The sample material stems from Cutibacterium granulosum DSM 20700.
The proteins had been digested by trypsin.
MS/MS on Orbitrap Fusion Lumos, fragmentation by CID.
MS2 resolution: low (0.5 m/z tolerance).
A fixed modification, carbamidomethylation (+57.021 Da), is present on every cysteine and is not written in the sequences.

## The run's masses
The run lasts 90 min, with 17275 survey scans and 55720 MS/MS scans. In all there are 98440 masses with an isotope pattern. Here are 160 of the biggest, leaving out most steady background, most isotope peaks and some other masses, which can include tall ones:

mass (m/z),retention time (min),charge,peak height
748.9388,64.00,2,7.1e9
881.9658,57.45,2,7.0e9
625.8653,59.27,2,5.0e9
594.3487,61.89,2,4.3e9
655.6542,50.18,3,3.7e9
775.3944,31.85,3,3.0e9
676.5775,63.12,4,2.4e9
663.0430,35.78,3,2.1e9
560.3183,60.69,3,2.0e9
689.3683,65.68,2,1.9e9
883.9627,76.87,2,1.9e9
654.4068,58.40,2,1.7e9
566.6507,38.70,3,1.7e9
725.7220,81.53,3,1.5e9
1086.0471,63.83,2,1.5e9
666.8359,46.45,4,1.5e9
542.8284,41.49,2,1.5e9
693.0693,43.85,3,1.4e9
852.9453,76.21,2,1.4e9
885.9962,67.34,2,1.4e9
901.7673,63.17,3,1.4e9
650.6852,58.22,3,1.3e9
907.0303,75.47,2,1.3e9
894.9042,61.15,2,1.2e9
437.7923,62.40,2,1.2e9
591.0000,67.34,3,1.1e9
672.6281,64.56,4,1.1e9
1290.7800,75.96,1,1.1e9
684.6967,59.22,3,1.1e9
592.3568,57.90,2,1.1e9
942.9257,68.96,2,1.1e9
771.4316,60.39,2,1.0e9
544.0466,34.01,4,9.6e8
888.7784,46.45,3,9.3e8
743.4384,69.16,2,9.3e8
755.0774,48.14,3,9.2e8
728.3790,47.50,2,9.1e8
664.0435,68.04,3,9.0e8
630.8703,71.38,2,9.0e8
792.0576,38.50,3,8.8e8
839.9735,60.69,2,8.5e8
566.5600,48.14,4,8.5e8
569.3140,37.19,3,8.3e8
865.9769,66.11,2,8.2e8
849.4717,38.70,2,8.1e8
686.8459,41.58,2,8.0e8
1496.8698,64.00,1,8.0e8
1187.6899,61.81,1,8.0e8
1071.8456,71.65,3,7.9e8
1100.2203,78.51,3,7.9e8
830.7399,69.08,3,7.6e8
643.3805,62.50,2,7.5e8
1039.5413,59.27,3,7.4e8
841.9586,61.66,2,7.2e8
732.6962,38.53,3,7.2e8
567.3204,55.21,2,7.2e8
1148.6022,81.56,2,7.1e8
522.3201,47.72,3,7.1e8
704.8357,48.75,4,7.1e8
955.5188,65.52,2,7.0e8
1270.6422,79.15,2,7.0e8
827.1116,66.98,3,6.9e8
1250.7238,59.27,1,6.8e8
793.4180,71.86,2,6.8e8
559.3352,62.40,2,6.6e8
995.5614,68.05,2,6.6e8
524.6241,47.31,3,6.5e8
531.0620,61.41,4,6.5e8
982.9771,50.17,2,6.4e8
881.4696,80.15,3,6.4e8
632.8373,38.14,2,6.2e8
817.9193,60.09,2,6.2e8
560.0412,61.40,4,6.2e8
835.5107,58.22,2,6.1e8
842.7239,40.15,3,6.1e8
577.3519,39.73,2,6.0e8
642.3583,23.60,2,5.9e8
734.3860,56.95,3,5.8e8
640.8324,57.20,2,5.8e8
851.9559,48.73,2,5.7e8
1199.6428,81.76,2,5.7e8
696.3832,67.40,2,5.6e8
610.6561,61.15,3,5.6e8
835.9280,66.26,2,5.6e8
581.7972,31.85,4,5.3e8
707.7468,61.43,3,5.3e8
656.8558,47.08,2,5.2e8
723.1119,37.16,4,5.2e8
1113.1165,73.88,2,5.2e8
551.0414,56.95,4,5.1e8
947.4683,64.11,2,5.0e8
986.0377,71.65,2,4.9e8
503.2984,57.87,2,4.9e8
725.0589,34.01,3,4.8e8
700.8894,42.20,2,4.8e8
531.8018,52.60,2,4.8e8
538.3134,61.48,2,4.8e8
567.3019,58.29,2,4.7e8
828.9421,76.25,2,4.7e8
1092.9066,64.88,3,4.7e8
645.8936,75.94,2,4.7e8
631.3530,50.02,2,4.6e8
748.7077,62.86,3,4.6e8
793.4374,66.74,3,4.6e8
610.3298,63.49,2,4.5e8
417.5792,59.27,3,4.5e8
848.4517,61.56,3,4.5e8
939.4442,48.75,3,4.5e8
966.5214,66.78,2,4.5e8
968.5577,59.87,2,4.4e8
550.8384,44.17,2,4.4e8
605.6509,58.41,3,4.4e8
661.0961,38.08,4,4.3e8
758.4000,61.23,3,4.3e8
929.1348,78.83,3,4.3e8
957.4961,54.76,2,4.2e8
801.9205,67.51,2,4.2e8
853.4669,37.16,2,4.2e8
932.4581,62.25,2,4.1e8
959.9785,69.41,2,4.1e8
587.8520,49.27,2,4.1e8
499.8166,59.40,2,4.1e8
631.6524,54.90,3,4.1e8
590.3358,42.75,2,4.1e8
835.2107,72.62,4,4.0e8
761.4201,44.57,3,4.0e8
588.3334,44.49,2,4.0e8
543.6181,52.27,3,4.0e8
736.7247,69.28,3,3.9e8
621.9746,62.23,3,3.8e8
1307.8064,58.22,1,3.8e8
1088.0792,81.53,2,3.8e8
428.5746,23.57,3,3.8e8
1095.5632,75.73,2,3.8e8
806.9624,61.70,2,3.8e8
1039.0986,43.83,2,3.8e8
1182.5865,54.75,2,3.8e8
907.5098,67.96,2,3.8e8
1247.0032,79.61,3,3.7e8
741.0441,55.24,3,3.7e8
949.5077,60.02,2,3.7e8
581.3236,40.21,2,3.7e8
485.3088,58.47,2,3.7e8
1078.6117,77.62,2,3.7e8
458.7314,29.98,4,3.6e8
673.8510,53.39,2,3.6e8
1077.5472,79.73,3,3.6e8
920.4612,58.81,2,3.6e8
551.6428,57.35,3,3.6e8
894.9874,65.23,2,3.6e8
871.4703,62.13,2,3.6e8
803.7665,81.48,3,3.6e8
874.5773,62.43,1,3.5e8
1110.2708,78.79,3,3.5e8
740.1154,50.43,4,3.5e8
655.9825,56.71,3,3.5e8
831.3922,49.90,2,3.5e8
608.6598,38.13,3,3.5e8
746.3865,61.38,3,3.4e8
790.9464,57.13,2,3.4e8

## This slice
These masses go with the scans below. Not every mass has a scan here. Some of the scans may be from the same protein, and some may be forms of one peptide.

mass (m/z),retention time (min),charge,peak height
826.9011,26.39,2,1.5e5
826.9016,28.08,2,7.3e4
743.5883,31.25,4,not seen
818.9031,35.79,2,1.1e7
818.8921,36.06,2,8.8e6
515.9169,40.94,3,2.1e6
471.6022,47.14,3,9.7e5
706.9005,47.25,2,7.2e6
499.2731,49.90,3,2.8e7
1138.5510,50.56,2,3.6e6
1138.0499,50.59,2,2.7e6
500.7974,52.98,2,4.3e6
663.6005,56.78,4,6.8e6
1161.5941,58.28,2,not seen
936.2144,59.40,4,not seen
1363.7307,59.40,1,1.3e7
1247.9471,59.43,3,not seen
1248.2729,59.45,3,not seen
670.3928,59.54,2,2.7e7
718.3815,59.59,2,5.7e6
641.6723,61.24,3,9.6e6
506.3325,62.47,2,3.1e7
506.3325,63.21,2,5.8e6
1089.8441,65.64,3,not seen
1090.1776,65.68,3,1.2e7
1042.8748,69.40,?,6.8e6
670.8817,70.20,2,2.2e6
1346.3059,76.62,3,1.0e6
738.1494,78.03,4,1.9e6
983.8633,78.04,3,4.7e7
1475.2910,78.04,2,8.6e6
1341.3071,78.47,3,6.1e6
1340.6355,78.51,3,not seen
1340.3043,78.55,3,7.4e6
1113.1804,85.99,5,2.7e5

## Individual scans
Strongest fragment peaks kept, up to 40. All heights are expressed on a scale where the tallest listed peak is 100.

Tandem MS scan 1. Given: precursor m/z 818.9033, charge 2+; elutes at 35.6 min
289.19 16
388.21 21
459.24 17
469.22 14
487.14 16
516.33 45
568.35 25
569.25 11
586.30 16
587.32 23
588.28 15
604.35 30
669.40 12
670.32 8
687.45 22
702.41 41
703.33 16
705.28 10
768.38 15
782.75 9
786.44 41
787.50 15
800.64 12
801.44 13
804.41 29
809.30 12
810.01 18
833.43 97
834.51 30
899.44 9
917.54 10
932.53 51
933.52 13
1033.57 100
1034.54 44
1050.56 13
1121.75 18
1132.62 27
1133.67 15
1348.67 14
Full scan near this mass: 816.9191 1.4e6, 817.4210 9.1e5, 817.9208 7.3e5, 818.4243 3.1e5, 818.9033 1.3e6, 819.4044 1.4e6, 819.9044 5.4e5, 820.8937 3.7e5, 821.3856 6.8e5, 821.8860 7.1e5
Annotation: 289.19 = y2, 388.21 = y3, 459.24 = y4, 487.14 = b6-H2O, 516.33 = y5, 586.30 = b7-H2O, 587.32 = y6, 604.35 = b7, 687.45 = b8-H2O, 702.41 = y7, 703.33 = y7 isotope, 705.28 = b8, 786.44 = b9-H2O, 787.50 = b9-H2O isotope, 804.41 = b9, 810.01 = precursor-H2O²⁺, 833.43 = y8, 834.51 = y8 isotope, 917.54 = b10-H2O, 932.53 = y9, 933.52 = y9 isotope, 1033.57 = y10, 1034.54 = y10 isotope, 1050.56 = b11, 1132.62 = y11, 1133.67 = y11 isotope, 1348.67 = b15
Peptide candidates: {"STTSGAVTVMDAGAVNR": "99%"}

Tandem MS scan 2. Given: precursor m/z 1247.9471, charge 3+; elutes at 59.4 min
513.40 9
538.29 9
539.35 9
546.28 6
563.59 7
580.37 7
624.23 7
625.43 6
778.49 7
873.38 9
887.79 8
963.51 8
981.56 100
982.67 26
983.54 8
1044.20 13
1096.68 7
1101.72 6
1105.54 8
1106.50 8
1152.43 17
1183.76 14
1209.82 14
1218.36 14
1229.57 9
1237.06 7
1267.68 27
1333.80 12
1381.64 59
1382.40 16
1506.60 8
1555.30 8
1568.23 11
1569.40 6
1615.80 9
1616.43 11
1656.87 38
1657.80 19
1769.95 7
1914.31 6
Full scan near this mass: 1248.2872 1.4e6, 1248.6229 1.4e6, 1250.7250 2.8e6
Annotation: 513.40 = y5, 887.79 = y23³⁺, 963.51 = y9-H2O, 981.56 = y9, 982.67 = y9 isotope, 1096.68 = y10, 1152.43 = b20²⁺, 1209.82 = y11 or b21²⁺, 1381.64 = b24²⁺, 1656.87 = b15, 1657.80 = b15 isotope, 1769.95 = b16
Peptide candidates: {"LSEIEGTRVPCGELDITLYRDDLDPNEQPTPAK": "90%"}

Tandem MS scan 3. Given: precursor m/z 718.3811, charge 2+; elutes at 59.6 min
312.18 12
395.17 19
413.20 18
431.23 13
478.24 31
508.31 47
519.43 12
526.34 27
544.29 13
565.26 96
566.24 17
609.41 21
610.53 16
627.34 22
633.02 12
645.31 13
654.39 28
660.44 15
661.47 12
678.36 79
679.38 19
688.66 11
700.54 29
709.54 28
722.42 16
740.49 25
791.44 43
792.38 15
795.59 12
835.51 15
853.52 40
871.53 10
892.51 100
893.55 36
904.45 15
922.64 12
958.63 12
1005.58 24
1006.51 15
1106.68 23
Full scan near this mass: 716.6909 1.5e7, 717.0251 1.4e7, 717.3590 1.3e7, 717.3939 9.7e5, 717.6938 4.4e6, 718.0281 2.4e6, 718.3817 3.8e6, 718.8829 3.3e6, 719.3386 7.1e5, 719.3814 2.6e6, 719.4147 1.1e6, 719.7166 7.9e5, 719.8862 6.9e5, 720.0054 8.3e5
Annotation: 312.18 = b3-H2O, 413.20 = b4-H2O, 431.23 = b4, 478.24 = y4, 526.34 = b5-H2O, 544.29 = b5, 565.26 = y5, 566.24 = y5 isotope, 627.34 = b6-H2O, 645.31 = b6, 678.36 = y6, 679.38 = y6 isotope, 709.54 = precursor-H2O²⁺, 740.49 = b7-H2O, 791.44 = y7, 792.38 = y7 isotope, 853.52 = b8-H2O, 871.53 = b8, 892.51 = y8, 893.55 = y8 isotope, 958.63 = b9, 1005.58 = y9, 1006.51 = y9 isotope, 1106.68 = y10
Peptide candidates: {"ESLTLTLLSDESK": "99%"}

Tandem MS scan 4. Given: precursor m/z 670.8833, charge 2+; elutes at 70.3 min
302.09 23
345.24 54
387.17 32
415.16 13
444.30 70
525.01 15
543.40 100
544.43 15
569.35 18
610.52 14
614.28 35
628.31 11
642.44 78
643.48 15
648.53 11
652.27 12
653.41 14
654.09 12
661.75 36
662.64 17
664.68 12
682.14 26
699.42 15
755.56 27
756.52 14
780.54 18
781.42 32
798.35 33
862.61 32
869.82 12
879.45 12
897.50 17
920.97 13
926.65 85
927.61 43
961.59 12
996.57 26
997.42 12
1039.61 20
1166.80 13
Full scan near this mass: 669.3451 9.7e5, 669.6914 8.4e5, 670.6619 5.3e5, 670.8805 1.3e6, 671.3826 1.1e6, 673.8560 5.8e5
Annotation: 302.09 = b3, 345.24 = y3, 387.17 = a4, 415.16 = b4, 444.30 = y4, 543.40 = y5, 544.43 = y5 isotope, 642.44 = y6, 643.48 = y6 isotope, 661.75 = precursor-H2O²⁺, 699.42 = b7, 755.56 = y7, 756.52 = y7 isotope, 781.42 = b8-NH3, 798.35 = b8, 879.45 = b9-H2O, 897.50 = b9, 926.65 = y9, 927.61 = y9 isotope, 996.57 = b10, 997.42 = b10 isotope, 1039.61 = y10, 1166.80 = b12
Peptide candidates: {"N(+0.98)EGLGNLVVVGIR": "98%"}

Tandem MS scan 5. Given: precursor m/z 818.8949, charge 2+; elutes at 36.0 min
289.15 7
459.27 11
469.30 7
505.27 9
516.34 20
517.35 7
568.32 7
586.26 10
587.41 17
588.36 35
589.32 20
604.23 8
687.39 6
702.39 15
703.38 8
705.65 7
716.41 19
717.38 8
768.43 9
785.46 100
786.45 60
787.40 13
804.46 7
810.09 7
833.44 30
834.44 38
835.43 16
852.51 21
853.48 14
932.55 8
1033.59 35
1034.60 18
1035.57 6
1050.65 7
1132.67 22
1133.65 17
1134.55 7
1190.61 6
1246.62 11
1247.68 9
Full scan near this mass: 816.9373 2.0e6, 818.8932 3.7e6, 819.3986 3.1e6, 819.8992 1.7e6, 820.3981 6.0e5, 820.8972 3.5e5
Same precursor as scan 1 and at about the same time. The peaks in common include that scan's y4, y5, y6, y7, y8, y9, y10 and y11.
Annotation: 289.15 = y2, 459.27 = y4, 505.27 = b6, 516.34 = y5, 586.26 = b7-H2O, 587.41 = y6, 604.23 = b7, 687.39 = b8-H2O, 702.39 = y7, 703.38 = y7 isotope, 804.46 = b9, 810.09 = precursor-H2O²⁺, 833.44 = y8, 932.55 = y9, 1033.59 = y10, 1034.60 = y10 isotope, 1050.65 = b11, 1132.67 = y11, 1133.65 = y11 isotope
Peptide candidates: {"STTSGAVTVMDAGAVNR": "90%"}

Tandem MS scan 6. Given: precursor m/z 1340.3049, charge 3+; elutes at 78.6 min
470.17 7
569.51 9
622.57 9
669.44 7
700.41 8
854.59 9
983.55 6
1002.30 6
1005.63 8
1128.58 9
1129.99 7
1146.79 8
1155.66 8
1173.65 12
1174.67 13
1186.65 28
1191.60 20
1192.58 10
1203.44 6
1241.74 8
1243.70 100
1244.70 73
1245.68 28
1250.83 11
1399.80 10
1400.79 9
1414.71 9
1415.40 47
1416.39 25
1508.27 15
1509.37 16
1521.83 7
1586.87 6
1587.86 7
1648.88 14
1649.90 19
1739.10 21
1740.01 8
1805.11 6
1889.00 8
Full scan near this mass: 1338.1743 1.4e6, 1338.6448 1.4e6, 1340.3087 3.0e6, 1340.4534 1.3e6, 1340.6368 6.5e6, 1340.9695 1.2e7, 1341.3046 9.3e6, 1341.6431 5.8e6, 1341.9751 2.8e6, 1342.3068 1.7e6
Annotation: 569.51 = y5, 622.57 = y11²⁺, 700.41 = y13²⁺, 854.59 = y8, 983.55 = y9, 1002.30 = y18²⁺, 1005.63 = b10, 1128.58 = y10-H2O or y21-H2O²⁺, 1146.79 = y10, 1173.65 = b11-H2O, 1191.60 = b11, 1192.58 = b11 isotope, 1243.70 = y11, 1244.70 = y11 isotope, 1399.80 = y13, 1400.79 = y13 isotope, 1414.71 = y26²⁺, 1648.88 = b15
Peptide candidates: {"VSIIMGSDSDWPTMQPAAEVLDEFGVPYEADVVSAHR": "90%"}

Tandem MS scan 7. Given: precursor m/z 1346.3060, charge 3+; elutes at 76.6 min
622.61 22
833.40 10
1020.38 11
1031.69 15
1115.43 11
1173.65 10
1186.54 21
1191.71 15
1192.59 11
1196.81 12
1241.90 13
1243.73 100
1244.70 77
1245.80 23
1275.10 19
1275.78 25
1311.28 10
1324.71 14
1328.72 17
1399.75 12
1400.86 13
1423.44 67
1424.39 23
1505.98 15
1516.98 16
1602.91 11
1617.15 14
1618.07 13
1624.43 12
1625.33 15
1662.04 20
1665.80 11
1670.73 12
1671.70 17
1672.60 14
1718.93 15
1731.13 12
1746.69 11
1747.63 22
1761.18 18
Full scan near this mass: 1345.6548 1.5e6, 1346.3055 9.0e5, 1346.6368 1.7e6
Annotation: 622.61 = y11²⁺, 1173.65 = b11-H2O, 1186.54 = y22²⁺, 1191.71 = b11, 1192.59 = b11 isotope, 1243.73 = y11, 1244.70 = y11 isotope, 1399.75 = y13, 1400.86 = y13 isotope, 1423.44 = y26²⁺, 1617.15 = y29²⁺, 1665.80 = b15, 1746.69 = y32²⁺
Peptide candidates: {"VSIIMGSDSDWPTM(+15.99)Q(+0.98)PAAEVLDEFGVPYEADVVSAHR as its M+1 isotope": "50%", "VSIIMGSDSDWPTM(+15.99)QPAAEVLDEFGVPYEADVVSAHR as its M+2 isotope": "10%"}
Either deamidation, or the instrument picked a heavier isotope.

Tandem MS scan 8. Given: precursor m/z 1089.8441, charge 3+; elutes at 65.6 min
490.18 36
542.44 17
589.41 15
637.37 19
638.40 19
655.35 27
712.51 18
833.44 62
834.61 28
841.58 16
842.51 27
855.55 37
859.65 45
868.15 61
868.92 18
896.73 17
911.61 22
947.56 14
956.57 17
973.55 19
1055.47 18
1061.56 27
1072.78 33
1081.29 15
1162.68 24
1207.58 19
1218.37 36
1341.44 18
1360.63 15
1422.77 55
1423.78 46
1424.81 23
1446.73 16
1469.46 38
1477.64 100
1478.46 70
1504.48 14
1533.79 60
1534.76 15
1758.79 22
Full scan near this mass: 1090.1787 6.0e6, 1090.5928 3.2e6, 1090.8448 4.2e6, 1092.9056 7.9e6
Annotation: 490.18 = y4, 589.41 = y5, 833.44 = y7, 834.61 = y7 isotope, 855.55 = b6, 868.15 = y15²⁺, 911.61 = y16²⁺, 947.56 = y8, 1061.56 = y9, 1162.68 = y10, 1218.37 = b20²⁺, 1422.77 = y12, 1423.78 = y12 isotope, 1446.73 = b11, 1477.64 = y25²⁺, 1533.79 = b12, 1534.76 = b12 isotope, 1758.79 = b14
Peptide candidates: {"WQPTWRPEDYSSPQSPYTNNPFVLDSR": "99%"}

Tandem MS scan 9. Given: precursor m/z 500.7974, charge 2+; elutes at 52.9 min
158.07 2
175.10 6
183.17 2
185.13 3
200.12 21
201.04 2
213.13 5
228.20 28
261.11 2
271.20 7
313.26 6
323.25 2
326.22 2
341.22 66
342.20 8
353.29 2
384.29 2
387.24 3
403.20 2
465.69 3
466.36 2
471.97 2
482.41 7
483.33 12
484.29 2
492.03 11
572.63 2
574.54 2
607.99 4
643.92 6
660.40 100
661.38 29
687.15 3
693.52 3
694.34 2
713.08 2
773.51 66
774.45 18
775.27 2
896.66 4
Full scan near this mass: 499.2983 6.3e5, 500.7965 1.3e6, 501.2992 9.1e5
Annotation: none made
Peptide candidates: unknown

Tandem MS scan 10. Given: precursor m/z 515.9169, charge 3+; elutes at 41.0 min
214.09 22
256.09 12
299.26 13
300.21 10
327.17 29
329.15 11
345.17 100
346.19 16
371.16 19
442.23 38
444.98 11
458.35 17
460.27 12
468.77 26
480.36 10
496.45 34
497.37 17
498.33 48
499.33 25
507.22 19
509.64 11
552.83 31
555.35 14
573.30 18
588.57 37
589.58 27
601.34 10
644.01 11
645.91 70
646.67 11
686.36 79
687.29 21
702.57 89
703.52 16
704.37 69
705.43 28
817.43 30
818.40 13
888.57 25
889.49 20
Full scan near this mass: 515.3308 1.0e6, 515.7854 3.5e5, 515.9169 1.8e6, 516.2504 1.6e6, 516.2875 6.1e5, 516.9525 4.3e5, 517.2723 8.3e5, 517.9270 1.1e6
Annotation: 256.09 = b3, 371.16 = b4, 442.23 = b5, 468.77 = y12³⁺, 496.45 = y8²⁺, 552.83 = y9²⁺, 555.35 = b6, 588.57 = y10²⁺, 645.91 = y11²⁺, 686.36 = b7 or b13²⁺, 702.57 = y12²⁺
Peptide candidates: {"AALDAIMDDSRPDR": "90%"}

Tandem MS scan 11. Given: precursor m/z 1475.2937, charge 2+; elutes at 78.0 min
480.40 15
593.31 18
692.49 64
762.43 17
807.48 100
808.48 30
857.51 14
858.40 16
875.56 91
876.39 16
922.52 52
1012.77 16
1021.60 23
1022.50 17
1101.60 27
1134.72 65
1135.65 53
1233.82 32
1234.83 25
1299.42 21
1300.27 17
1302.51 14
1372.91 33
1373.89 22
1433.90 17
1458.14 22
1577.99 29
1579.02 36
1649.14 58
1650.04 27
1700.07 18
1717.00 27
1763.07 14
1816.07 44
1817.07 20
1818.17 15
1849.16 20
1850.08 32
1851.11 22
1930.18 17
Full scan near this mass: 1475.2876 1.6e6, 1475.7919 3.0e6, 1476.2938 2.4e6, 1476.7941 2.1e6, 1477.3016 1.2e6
Annotation: 480.40 = y4, 593.31 = y5, 692.49 = y6, 762.43 = b8, 807.48 = y7, 808.48 = y7 isotope, 857.51 = b9-H2O, 858.40 = b9-NH3, 875.56 = b9, 876.39 = b9 isotope, 922.52 = y8, 1021.60 = y9, 1022.50 = y9 isotope, 1101.60 = b11, 1134.72 = y10, 1135.65 = y10 isotope, 1233.82 = y11, 1234.83 = y11 isotope, 1299.42 = y25²⁺, 1372.91 = b14, 1373.89 = b14 isotope, 1433.90 = y13, 1577.99 = y15, 1649.14 = y16, 1650.04 = y16 isotope, 1717.00 = b18, 1816.07 = b19, 1817.07 = b19 isotope, 1849.16 = y18
Peptide candidates: {"GPVVHGTNLPESLAGSTVVLVDDVLFTGR": "99%"}

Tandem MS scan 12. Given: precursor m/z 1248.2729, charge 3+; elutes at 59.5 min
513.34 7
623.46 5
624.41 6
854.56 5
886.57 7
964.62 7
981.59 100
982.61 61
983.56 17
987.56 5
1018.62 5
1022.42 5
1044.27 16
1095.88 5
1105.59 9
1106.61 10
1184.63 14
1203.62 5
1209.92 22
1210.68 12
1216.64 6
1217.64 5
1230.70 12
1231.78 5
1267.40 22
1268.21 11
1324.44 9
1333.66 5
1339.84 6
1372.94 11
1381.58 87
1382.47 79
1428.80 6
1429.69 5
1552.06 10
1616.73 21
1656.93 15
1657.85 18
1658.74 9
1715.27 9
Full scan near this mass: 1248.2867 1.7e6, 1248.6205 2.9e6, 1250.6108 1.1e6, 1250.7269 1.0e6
Annotation: 513.34 = y5, 623.46 = y6-H2O, 624.41 = y6-NH3, 886.57 = b8, 964.62 = y9-H2O, 982.61 = y9, 983.56 = y9 isotope, 987.56 = y17²⁺, 1044.27 = y18²⁺, 1209.92 = b21²⁺, 1210.68 = y11, 1267.40 = b22²⁺, 1381.58 = b24²⁺, 1428.80 = b13, 1552.06 = b27²⁺, 1656.93 = b15, 1657.85 = b15 isotope, 1715.27 = b30²⁺
Peptide candidates: {"LSEIEGTRVPCGELDITLYRDDLDPN(+0.98)EQPTPAK": "25%", "LSEIEGTRVPCGELDITLYRDDLDPNEQ(+0.98)PTPAK": "10%"}
The doubt is over which residue is modified.

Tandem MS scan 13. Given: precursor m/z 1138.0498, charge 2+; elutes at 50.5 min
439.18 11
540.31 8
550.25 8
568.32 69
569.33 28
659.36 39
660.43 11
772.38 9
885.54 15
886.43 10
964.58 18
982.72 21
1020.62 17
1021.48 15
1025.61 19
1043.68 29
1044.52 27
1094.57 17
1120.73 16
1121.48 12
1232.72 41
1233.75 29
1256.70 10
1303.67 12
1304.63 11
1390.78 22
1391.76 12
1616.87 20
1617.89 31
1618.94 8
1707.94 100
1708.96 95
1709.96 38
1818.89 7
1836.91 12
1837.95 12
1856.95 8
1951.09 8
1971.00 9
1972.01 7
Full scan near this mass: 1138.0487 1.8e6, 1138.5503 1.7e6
Annotation: 439.18 = b4, 540.31 = a5, 550.25 = b5-H2O, 568.32 = b5, 569.33 = b5 isotope, 659.36 = y7, 660.43 = y7 isotope, 772.38 = y8, 885.54 = b8, 886.43 = b8 isotope, 1020.62 = y10, 1025.61 = b10-H2O, 1043.68 = b10, 1094.57 = y21²⁺, 1232.72 = y12, 1233.75 = y12 isotope, 1303.67 = y13, 1304.63 = y13 isotope, 1390.78 = y14, 1391.76 = y14 isotope, 1616.87 = b15, 1707.94 = y17, 1708.96 = y17 isotope, 1818.89 = y18-H2O, 1836.91 = y18, 1971.00 = b19, 1972.01 = b19 isotope
Peptide candidates: {"STHLEPGYSAPDFTLPAADGTK": "90%"}

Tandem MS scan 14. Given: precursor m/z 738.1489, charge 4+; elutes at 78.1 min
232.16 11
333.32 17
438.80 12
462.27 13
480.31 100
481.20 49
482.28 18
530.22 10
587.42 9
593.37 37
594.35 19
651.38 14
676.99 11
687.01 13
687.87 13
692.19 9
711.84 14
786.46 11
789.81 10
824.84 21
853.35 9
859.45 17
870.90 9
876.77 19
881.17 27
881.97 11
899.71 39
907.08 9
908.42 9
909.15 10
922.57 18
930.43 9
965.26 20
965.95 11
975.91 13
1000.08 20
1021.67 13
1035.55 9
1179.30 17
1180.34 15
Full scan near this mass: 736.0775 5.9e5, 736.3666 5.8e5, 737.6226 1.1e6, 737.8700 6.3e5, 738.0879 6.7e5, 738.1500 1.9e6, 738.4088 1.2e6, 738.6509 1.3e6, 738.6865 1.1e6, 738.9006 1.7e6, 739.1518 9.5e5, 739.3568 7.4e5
The same neutral mass as scan 11, at another charge and at about the same time. Shared peaks include that scan's y4, y5, y8 and y9.
Annotation: 232.16 = y2, 333.32 = y3, 480.31 = y4, 593.37 = y5, 594.35 = y5 isotope, 651.38 = b13²⁺, 687.01 = b14²⁺, 789.81 = y15²⁺, 899.71 = y26³⁺ or b19-H2O²⁺, 908.42 = b19²⁺, 922.57 = y8, 965.26 = b20²⁺ or y28³⁺, 1021.67 = y9, 1179.30 = b24²⁺
Peptide candidates: {"GPVVHGTNLPESLAGSTVVLVDDVLFTGR": "90%"}

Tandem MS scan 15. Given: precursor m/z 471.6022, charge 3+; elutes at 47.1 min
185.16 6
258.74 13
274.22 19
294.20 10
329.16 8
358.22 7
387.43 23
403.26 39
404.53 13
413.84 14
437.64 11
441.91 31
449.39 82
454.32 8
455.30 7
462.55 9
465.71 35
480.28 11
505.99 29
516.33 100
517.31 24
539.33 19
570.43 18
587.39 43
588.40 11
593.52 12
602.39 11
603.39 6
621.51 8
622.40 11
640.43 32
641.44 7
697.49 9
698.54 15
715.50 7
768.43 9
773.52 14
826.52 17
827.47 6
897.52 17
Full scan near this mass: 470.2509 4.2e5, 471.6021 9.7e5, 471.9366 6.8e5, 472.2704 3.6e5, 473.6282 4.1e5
Annotation: 258.74 = y4²⁺, 274.22 = y2, 294.20 = y5²⁺, 329.16 = b3, 387.43 = y6²⁺, 403.26 = y3, 413.84 = b7²⁺, 437.64 = y7²⁺, 449.39 = b8²⁺, 465.71 = precursor-H2O³⁺, 505.99 = b9²⁺, 516.33 = y4, 517.31 = y4 isotope, 539.33 = b5, 570.43 = b10²⁺ or y5-NH3, 587.39 = y5, 588.40 = y5 isotope, 622.40 = b6-H2O, 640.43 = b6, 641.44 = b6 isotope, 773.52 = y6, 826.52 = b7, 827.47 = b7 isotope, 897.52 = b8
Peptide candidates: {"KAEPLTWAIEVR": "99%"}

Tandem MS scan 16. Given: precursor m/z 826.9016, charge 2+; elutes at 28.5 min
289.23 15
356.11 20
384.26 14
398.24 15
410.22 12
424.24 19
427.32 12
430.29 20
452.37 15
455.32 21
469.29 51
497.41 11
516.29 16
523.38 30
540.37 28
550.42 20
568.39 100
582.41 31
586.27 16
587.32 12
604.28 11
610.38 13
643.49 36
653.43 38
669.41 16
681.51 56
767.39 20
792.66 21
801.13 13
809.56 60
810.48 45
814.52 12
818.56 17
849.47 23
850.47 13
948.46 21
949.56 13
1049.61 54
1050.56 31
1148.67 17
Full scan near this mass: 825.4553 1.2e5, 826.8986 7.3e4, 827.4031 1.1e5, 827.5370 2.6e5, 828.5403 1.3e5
Against scan 1, the neutral mass is about 16.00 Da heavier. The peaks in common include scan 1's b7, y2 and y5. Moved by the same mass: scan 1's y8 to 849.47, y9 to 948.46, y10 to 1049.61, y11 to 1148.67.
Annotation: 289.23 = y2, 516.29 = y5, 586.27 = b7-H2O, 604.28 = b7, 610.38 = y12²⁺, 849.47 = y8, 850.47 = y8 isotope, 948.46 = y9, 949.56 = y9 isotope, 1049.61 = y10, 1050.56 = y10 isotope, 1148.67 = y11
Peptide candidates: {"STTSGAVTVM(+15.99)DAGAVNR": "99%"}

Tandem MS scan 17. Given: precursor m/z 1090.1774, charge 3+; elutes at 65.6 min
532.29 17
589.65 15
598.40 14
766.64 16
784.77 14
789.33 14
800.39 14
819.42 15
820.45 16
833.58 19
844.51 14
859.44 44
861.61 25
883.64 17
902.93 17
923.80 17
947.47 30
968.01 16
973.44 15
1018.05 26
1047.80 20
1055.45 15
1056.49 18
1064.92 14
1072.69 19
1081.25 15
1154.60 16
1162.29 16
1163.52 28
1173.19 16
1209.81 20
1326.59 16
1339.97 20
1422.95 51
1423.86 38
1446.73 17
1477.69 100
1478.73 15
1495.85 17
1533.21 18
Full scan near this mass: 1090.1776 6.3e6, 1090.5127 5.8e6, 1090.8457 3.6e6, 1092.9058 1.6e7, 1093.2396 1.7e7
Relative to scan 8, this peptide measures about 1.00 Da heavier. Recurring here: that scan's y7, y8 and y25²⁺.
Annotation: 833.58 = y7, 859.44 = y15-H2O²⁺, 923.80 = b15²⁺, 947.47 = y8, 1163.52 = y10, 1209.81 = b20-H2O²⁺, 1326.59 = y11, 1446.73 = b11 or b24²⁺, 1477.69 = y25²⁺
Peptide candidates: {"WQPTWRPEDYSSPQSPYTN(+0.98)NPFVLDSR": "60%", "WQPTWRPEDYSSPQSPYTNNPFVLDSR as its M+1 isotope": "20%", "WQPTWRPEDYSSPQSPYTNN(+0.98)PFVLDSR": "5%"}
Either deamidation, or the instrument picked a heavier isotope.

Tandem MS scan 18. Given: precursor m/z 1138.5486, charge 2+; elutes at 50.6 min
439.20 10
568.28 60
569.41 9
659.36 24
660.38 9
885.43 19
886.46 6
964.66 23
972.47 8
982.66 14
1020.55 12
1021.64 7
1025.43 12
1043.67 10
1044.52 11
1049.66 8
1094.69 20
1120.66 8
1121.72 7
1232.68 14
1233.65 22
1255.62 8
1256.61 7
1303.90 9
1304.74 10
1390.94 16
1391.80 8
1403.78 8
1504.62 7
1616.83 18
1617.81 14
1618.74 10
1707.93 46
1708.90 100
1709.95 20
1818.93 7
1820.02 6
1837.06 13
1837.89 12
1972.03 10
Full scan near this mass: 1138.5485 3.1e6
Annotation: 439.20 = b4, 568.28 = b5, 569.41 = b5 isotope, 659.36 = y7, 660.38 = y7 isotope, 885.43 = b8, 886.46 = b8 isotope, 972.47 = b9, 1020.55 = y10, 1021.64 = y10 isotope, 1025.43 = b10-H2O, 1043.67 = b10, 1094.69 = y21²⁺, 1232.68 = y12, 1255.62 = b12, 1256.61 = b12 isotope, 1303.90 = y13, 1390.94 = y14, 1391.80 = y14 isotope, 1616.83 = b15, 1617.81 = b15 isotope, 1707.93 = y17, 1818.93 = y18-H2O, 1820.02 = y18-H2O isotope, 1837.06 = y18
Peptide candidates: {"STHLEPGYSAPDFTLPAADGTK as its M+1 isotope": "90%"}

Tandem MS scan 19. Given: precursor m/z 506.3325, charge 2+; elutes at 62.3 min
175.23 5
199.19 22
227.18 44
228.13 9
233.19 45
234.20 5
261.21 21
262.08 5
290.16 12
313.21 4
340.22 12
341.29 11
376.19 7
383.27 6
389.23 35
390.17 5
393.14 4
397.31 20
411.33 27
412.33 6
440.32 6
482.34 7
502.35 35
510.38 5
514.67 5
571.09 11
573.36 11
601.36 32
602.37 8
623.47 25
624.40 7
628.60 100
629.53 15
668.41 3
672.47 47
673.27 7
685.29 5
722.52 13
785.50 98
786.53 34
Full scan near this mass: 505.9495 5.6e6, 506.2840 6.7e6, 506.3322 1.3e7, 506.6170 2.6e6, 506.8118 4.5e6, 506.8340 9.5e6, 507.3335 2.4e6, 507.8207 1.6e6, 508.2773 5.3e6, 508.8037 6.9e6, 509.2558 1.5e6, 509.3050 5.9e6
Annotation: 175.23 = y1, 199.19 = a2, 227.18 = b2, 290.16 = y2, 340.22 = b3, 383.27 = a4, 389.23 = y3, 390.17 = y3 isotope, 411.33 = b4, 412.33 = b4 isotope, 482.34 = a5, 502.35 = y4, 510.38 = b5, 601.36 = y5, 602.37 = y5 isotope, 623.47 = b6, 624.40 = b6 isotope, 672.47 = y6, 673.27 = y6 isotope, 722.52 = b7, 785.50 = y7, 786.53 = y7 isotope
Peptide candidates: {"ILLAVLVDR": "99%"}

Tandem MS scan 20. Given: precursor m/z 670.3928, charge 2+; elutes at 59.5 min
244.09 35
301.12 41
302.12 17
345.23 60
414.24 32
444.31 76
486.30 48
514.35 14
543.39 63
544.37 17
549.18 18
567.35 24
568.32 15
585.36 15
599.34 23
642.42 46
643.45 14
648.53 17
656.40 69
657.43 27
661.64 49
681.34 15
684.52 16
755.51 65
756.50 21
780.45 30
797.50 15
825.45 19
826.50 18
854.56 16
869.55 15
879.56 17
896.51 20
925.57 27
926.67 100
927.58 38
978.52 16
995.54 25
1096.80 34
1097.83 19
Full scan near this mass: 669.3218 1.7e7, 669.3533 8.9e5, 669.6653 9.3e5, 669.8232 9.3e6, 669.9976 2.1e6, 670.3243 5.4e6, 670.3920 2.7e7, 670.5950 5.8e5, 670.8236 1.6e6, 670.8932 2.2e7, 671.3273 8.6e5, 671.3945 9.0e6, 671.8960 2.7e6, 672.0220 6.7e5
Relative to scan 4, the neutral mass is about 0.98 Da lighter. The peaks in common include scan 4's y3, y4, y5, y6, y7 and y9.
Annotation: 244.09 = b2, 301.12 = b3, 345.23 = y3, 414.24 = b4, 444.31 = y4, 543.39 = y5, 544.37 = y5 isotope, 549.18 = y11²⁺, 567.35 = b6-H2O, 585.36 = b6, 642.42 = y6, 643.45 = y6 isotope, 661.64 = precursor-H2O²⁺, 681.34 = b7-NH3, 755.51 = y7, 756.50 = y7 isotope, 780.45 = b8-NH3, 797.50 = b8, 869.55 = y8, 879.56 = b9-NH3, 896.51 = b9, 926.67 = y9, 927.58 = y9 isotope, 978.52 = b10-NH3, 995.54 = b10, 1096.80 = y11, 1097.83 = y11 isotope
Peptide candidates: {"NEGLGNLVVVGIR": "99%"}

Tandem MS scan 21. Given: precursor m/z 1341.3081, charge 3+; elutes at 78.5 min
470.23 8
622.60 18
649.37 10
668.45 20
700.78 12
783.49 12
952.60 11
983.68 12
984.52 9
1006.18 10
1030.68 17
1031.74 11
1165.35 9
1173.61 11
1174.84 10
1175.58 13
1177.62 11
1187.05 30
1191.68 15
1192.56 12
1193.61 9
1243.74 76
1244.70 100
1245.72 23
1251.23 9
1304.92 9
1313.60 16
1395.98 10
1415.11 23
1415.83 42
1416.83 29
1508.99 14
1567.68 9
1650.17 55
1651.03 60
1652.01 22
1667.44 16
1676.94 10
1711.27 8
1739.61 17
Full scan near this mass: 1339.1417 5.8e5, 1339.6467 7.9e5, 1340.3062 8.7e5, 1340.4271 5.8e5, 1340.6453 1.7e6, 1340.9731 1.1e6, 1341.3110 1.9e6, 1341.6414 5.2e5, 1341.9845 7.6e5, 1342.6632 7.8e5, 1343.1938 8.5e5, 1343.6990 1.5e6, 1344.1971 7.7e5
Annotation: 470.23 = y4, 622.60 = y11²⁺, 668.45 = y6, 783.49 = y7, 952.60 = y17²⁺, 983.68 = y9, 984.52 = y9 isotope, 1173.61 = b11-H2O, 1191.68 = b11, 1192.56 = b11 isotope, 1243.74 = y11, 1415.11 = y26²⁺, 1667.44 = b31-H2O²⁺
Peptide candidates: {"VSIIMGSDSDWPTMQPAAEVLDEFGVPYEADVVSAHR as its M+3 isotope": "55%", "VSIIMGSDSDWPTMQ(+0.98)PAAEVLDEFGVPYEADVVSAHR as its M+2 isotope": "5%"}
Either deamidation, or the instrument picked a heavier isotope.

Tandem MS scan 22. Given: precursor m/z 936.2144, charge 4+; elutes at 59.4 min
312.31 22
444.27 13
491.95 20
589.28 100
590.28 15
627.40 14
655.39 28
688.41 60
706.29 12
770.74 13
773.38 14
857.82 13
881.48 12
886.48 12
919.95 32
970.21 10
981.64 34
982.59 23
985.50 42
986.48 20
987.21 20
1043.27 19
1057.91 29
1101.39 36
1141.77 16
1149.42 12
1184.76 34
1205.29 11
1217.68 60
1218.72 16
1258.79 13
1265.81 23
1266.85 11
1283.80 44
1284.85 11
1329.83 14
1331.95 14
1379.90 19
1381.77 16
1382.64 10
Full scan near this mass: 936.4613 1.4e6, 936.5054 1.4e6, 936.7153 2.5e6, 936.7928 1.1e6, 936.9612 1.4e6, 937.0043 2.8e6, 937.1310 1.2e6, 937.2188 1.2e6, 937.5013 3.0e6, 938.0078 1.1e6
Annotation: 886.48 = b8, 919.95 = y24³⁺, 981.64 = y9, 982.59 = y9 isotope, 985.50 = b9, 986.48 = b9 isotope, 987.21 = y17²⁺, 1057.91 = y28³⁺, 1101.39 = y19²⁺
Peptide candidates: {"LSEIEGTRVPCGELDITLYRDDLDPNEQPTPAK": "90%"}

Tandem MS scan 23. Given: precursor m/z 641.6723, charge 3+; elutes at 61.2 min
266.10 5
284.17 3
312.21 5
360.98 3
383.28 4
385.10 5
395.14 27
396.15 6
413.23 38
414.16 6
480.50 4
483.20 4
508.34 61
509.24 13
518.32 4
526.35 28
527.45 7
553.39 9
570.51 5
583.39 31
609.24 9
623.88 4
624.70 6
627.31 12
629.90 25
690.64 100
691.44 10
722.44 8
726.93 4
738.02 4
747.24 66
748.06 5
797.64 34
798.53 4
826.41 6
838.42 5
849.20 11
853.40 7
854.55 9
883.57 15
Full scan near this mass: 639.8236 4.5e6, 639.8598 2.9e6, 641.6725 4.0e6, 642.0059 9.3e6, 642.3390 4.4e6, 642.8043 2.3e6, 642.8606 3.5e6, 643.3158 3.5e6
Annotation: 312.21 = b3-H2O, 413.23 = b4-H2O, 414.16 = b4-H2O isotope, 483.20 = y8²⁺, 583.39 = y10²⁺, 627.31 = b6-H2O, 690.64 = y12²⁺, 747.24 = y13²⁺, 797.64 = y14²⁺
Peptide candidates: {"ESLTLTLLSDESKEVMK": "90%"}

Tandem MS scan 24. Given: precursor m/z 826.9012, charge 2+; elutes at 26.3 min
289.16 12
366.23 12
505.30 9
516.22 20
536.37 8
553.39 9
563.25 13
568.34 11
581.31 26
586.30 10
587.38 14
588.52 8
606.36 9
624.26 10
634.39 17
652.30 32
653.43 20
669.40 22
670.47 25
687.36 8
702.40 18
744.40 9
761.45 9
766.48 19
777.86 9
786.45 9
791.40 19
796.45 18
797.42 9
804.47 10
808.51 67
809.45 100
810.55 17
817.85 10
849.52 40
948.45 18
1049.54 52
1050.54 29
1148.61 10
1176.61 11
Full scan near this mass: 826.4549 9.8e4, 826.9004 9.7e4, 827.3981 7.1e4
Same precursor as scan 16, but 2 min earlier. Recurring here: scan 16's y2, y5, y8, y9, y10 and y11.
Annotation: 289.16 = y2, 505.30 = b6, 516.22 = y5, 586.30 = b7-H2O, 587.38 = y6, 687.36 = b8-H2O, 702.40 = y7, 786.45 = b9-H2O, 804.47 = b9, 817.85 = precursor-H2O²⁺, 849.52 = y8, 948.45 = y9, 1049.54 = y10, 1050.54 = y10 isotope, 1148.61 = y11, 1176.61 = b13-H2O
Peptide candidates: {"STTSGAVTVM(+15.99)DAGAVNR": "99%"}

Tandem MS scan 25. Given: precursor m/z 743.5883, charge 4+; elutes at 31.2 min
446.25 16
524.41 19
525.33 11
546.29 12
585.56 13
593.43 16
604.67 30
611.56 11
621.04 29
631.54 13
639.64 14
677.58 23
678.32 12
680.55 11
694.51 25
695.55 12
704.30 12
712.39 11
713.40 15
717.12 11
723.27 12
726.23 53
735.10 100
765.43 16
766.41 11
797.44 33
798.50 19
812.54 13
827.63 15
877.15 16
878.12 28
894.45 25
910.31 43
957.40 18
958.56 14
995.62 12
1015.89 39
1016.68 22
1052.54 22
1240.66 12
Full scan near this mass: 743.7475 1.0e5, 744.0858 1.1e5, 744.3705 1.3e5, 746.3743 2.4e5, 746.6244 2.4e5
Annotation: none made
Peptide candidates: no reliable match

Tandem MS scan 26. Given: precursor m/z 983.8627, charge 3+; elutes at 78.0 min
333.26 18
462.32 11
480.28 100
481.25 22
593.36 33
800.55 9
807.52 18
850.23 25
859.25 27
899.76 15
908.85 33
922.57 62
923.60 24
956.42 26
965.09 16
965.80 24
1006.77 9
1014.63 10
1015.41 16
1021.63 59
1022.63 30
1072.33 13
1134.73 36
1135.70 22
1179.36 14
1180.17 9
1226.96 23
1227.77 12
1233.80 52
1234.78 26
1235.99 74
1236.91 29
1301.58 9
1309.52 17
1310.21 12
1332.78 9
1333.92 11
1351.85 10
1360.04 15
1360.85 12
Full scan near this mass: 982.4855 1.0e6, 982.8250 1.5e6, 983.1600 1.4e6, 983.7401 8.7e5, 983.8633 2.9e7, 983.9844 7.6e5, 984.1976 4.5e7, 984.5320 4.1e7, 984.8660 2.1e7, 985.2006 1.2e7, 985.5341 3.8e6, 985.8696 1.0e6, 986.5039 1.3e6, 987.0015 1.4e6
The same neutral mass as scan 14, at another charge and at about the same time. Shared peaks include scan 14's b19²⁺, b24²⁺, y3, y4, y5, y8 and y9.
Annotation: 333.26 = y3, 462.32 = y4-H2O or a5, 480.28 = y4, 481.25 = y4 isotope, 593.36 = y5, 800.55 = b17-H2O²⁺, 807.52 = y7, 850.23 = b18-H2O²⁺, 859.25 = b18²⁺, 899.76 = b19-H2O²⁺ or y26³⁺, 908.85 = b19²⁺, 922.57 = y8, 923.60 = y8 isotope, 965.09 = b20²⁺ or y28³⁺, 1014.63 = b21²⁺, 1021.63 = y9, 1022.63 = y9 isotope, 1072.33 = b22²⁺, 1134.73 = y10, 1135.70 = y10 isotope, 1179.36 = b24²⁺, 1226.96 = b25-H2O²⁺, 1233.80 = y11, 1234.78 = y11 isotope, 1235.99 = b25²⁺, 1309.52 = b26²⁺, 1332.78 = y12, 1360.04 = b27²⁺
Peptide candidates: {"GPVVHGTNLPESLAGSTVVLVDDVLFTGR": "90%"}

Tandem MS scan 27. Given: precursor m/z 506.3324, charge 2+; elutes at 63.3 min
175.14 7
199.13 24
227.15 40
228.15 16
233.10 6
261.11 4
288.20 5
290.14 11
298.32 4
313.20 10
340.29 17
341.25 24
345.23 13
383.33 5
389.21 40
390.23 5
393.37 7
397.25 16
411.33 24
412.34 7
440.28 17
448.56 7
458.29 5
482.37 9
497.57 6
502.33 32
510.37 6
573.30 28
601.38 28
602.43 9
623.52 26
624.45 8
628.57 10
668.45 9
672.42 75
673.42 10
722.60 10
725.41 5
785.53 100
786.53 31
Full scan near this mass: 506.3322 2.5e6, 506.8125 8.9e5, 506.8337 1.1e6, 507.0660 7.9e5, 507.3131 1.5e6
The same precursor as scan 19. Recurring here: that scan's b7, y1, y2, y3, y4, y5, y6 and y7.
Annotation: 175.14 = y1, 199.13 = a2, 227.15 = b2, 290.14 = y2, 340.29 = b3, 383.33 = a4, 389.21 = y3, 390.23 = y3 isotope, 411.33 = b4, 412.34 = b4 isotope, 482.37 = a5, 497.57 = precursor-H2O²⁺, 502.33 = y4, 510.37 = b5, 601.38 = y5, 602.43 = y5 isotope, 623.52 = b6, 624.45 = b6 isotope, 672.42 = y6, 673.42 = y6 isotope, 722.60 = b7, 785.53 = y7, 786.53 = y7 isotope
Peptide candidates: {"ILLAVLVDR": "99%"}

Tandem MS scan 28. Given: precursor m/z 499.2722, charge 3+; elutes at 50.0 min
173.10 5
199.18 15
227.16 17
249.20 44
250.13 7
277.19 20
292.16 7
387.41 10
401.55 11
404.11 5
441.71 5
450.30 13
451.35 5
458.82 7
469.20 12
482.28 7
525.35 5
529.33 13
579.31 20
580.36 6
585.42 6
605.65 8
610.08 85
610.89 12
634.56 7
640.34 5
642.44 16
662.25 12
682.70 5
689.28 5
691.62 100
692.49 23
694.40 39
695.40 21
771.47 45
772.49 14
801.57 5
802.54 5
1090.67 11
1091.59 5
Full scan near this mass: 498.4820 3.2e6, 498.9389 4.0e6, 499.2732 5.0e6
Annotation: 249.20 = a2, 277.19 = b2, 401.55 = b6²⁺, 404.11 = y7²⁺, 450.30 = y4, 451.35 = y4 isotope, 458.82 = b7²⁺, 579.31 = y5, 580.36 = y5 isotope, 610.08 = y10²⁺, 691.62 = y11²⁺, 694.40 = y6, 695.40 = y6 isotope, 801.57 = b6, 1090.67 = y9, 1091.59 = y9 isotope
Peptide candidates: {"IYKPWLDEGFVK as its M+1 isotope": "90%"}

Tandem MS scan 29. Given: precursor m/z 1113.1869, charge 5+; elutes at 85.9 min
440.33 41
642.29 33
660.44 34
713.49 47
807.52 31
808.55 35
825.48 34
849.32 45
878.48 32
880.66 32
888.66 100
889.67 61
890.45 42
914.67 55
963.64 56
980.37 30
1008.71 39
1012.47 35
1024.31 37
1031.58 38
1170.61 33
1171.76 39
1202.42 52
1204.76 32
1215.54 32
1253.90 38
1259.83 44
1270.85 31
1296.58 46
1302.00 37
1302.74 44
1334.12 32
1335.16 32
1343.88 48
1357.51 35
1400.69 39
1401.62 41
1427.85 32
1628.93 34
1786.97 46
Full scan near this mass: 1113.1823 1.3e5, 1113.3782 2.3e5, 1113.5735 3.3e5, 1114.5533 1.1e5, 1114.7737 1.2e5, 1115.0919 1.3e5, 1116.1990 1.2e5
Annotation: none made
Peptide candidates: not identified

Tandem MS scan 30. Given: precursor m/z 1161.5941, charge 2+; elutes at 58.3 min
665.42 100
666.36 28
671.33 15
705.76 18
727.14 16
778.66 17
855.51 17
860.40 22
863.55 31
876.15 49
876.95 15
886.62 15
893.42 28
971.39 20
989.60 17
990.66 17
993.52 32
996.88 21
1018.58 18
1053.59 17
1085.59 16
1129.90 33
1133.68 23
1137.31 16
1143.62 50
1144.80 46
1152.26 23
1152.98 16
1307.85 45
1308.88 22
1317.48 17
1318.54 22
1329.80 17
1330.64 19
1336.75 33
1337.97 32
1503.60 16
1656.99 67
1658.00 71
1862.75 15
Annotation: none made
Peptide candidates: no reliable match

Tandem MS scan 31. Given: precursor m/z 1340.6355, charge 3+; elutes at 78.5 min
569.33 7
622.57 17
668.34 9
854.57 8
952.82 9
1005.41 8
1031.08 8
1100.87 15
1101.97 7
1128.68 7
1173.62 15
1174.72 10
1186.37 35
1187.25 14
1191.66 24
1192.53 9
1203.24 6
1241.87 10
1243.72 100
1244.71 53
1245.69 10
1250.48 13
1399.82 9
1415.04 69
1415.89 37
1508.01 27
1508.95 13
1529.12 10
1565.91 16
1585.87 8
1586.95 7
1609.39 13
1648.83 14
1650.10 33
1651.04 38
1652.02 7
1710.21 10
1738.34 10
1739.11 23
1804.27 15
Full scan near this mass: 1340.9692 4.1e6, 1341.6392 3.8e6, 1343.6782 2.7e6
Compared with scan 6, the neutral mass is about 0.99 Da heavier. Shared peaks include scan 6's b10, b11, y5, y8, y11, y11²⁺, y13 and y26²⁺.
Annotation: 569.33 = y5, 622.57 = y11²⁺, 668.34 = y6, 854.57 = y8, 952.82 = y17²⁺, 1005.41 = b10, 1186.37 = y22²⁺, 1191.66 = b11, 1192.53 = b11 isotope, 1203.24 = y33³⁺, 1241.87 = y23-H2O²⁺, 1243.72 = y11, 1244.71 = y11 isotope, 1250.48 = y23²⁺, 1399.82 = y13, 1415.04 = y26²⁺, 1565.91 = y28²⁺, 1609.39 = y29²⁺, 1650.10 = b15, 1651.04 = b15 isotope, 1710.21 = y31²⁺, 1739.11 = y32²⁺, 1804.27 = y33²⁺
Peptide candidates: {"VSIIMGSDSDWPTMQ(+0.98)PAAEVLDEFGVPYEADVVSAHR": "50%", "VSIIMGSDSDWPTMQPAAEVLDEFGVPYEADVVSAHR as its M+1 isotope": "10%"}
Either deamidation, or the instrument picked a heavier isotope.

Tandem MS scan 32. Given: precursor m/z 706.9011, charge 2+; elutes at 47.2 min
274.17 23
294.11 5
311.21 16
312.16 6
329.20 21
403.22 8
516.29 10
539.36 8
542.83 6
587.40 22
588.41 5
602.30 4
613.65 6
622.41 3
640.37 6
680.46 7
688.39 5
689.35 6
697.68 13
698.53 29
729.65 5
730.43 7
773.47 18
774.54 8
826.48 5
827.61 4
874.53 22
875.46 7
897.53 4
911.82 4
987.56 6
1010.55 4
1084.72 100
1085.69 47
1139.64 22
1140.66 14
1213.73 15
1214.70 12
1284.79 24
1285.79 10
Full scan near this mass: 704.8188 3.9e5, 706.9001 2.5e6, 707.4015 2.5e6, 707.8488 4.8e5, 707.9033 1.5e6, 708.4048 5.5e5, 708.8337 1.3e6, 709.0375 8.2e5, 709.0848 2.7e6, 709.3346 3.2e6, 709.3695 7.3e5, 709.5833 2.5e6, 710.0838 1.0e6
The same neutral mass as scan 15, in a different charge state and at about the same time. Recurring here: scan 15's b6, b7, b8, y2, y3, y4, y5 and y6.
Annotation: 274.17 = y2, 311.21 = b3-H2O, 329.20 = b3, 403.22 = y3, 516.29 = y4, 539.36 = b5, 542.83 = y9²⁺, 587.40 = y5, 588.41 = y5 isotope, 622.41 = b6-H2O, 640.37 = b6, 697.68 = precursor-H2O²⁺, 773.47 = y6, 774.54 = y6 isotope, 826.48 = b7, 827.61 = b7 isotope, 874.53 = y7, 875.46 = y7 isotope, 897.53 = b8, 987.56 = y8, 1010.55 = b9, 1084.72 = y9, 1085.69 = y9 isotope, 1139.64 = b10, 1140.66 = b10 isotope, 1213.73 = y10, 1214.70 = y10 isotope, 1284.79 = y11, 1285.79 = y11 isotope
Peptide candidates: {"KAEPLTWAIEVR": "99%"}

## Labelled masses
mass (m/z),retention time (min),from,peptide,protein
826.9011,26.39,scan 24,STTSGAVTVM(+15.99)DAGAVNR,pyrR
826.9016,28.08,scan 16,STTSGAVTVM(+15.99)DAGAVNR,pyrR
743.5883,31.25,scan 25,unlabelled,-
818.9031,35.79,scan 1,STTSGAVTVMDAGAVNR,pyrR
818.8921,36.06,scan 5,STTSGAVTVMDAGAVNR,pyrR
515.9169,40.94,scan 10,AALDAIMDDSRPDR,pyrR
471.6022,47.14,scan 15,KAEPLTWAIEVR,Uncharacterized protein (A0A9X5LT80)
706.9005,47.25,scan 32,KAEPLTWAIEVR,Uncharacterized protein (A0A9X5LT80)
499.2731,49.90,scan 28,IYKPWLDEGFVK as its M+1 isotope,argG
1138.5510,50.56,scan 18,STHLEPGYSAPDFTLPAADGTK as its M+1 isotope,thioredoxin-dependent peroxiredoxin (A0A9X5R405)
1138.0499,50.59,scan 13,STHLEPGYSAPDFTLPAADGTK,thioredoxin-dependent peroxiredoxin (A0A9X5R405)
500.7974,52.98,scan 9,unlabelled,-
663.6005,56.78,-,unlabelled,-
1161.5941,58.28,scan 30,unlabelled,-
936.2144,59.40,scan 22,LSEIEGTRVPCGELDITLYRDDLDPNEQPTPAK,pyrR
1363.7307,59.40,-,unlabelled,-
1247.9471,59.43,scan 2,LSEIEGTRVPCGELDITLYRDDLDPNEQPTPAK,pyrR
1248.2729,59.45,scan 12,LSEIEGTRVPCGELDITLYRDDLDPN(+0.98)EQPTPAK (only a guess),"pyrR, if the peptide is right"
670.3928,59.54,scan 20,NEGLGNLVVVGIR,pyrR
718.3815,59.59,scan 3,ESLTLTLLSDESK,thioredoxin-dependent peroxiredoxin (A0A9X5R405)
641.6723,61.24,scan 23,ESLTLTLLSDESKEVMK,thioredoxin-dependent peroxiredoxin (A0A9X5R405)
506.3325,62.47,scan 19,ILLAVLVDR,pyrR
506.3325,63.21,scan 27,ILLAVLVDR,pyrR
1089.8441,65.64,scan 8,WQPTWRPEDYSSPQSPYTNNPFVLDSR,Uncharacterized protein (A0A9X5LT80)
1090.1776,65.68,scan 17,WQPTWRPEDYSSPQSPYTN(+0.98)NPFVLDSR (uncertain),Uncharacterized protein (A0A9X5LT80)
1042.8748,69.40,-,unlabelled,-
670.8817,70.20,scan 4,N(+0.98)EGLGNLVVVGIR,pyrR
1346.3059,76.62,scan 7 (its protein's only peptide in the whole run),VSIIMGSDSDWPTM(+15.99)Q(+0.98)PAAEVLDEFGVPYEADVVSAHR as its M+1 isotope (uncertain),"purE, if the peptide is right (rests on one peptide)"
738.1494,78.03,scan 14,GPVVHGTNLPESLAGSTVVLVDDVLFTGR,pyrR
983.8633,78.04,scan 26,GPVVHGTNLPESLAGSTVVLVDDVLFTGR,pyrR
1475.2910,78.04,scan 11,GPVVHGTNLPESLAGSTVVLVDDVLFTGR,pyrR
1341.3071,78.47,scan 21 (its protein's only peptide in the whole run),VSIIMGSDSDWPTMQPAAEVLDEFGVPYEADVVSAHR as its M+3 isotope (uncertain),"purE, if the peptide is right (rests on one peptide)"
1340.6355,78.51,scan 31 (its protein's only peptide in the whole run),VSIIMGSDSDWPTMQ(+0.98)PAAEVLDEFGVPYEADVVSAHR (uncertain),"purE, if the peptide is right (rests on one peptide)"
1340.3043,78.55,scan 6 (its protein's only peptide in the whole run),VSIIMGSDSDWPTMQPAAEVLDEFGVPYEADVVSAHR,purE (rests on one peptide)
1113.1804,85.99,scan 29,unlabelled,-

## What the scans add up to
- Scans 1, 2, 4, 5, 10, 11, 14, 16, 19, 20, 22, 24, 26 and 27: 6 peptides of Bifunctional protein PyrR (pyrR, U1F354). These scans cover residues 2-18, 31-43, 57-118 and 122-144 of its 188 residues. Scan 12 may belong here too.
- Scans 3, 13, 18 and 23: 3 peptides of thioredoxin-dependent peroxiredoxin (L860_02565, A0A9X5R405). These scans cover residues 2-23 and 86-102 of its 161 residues.
- Scans 8, 15, 17 and 32: 2 peptides of Uncharacterized protein (L860_06420, A0A9X5LT80). These scans cover residues 20-46 and 303-314 of its 314 residues.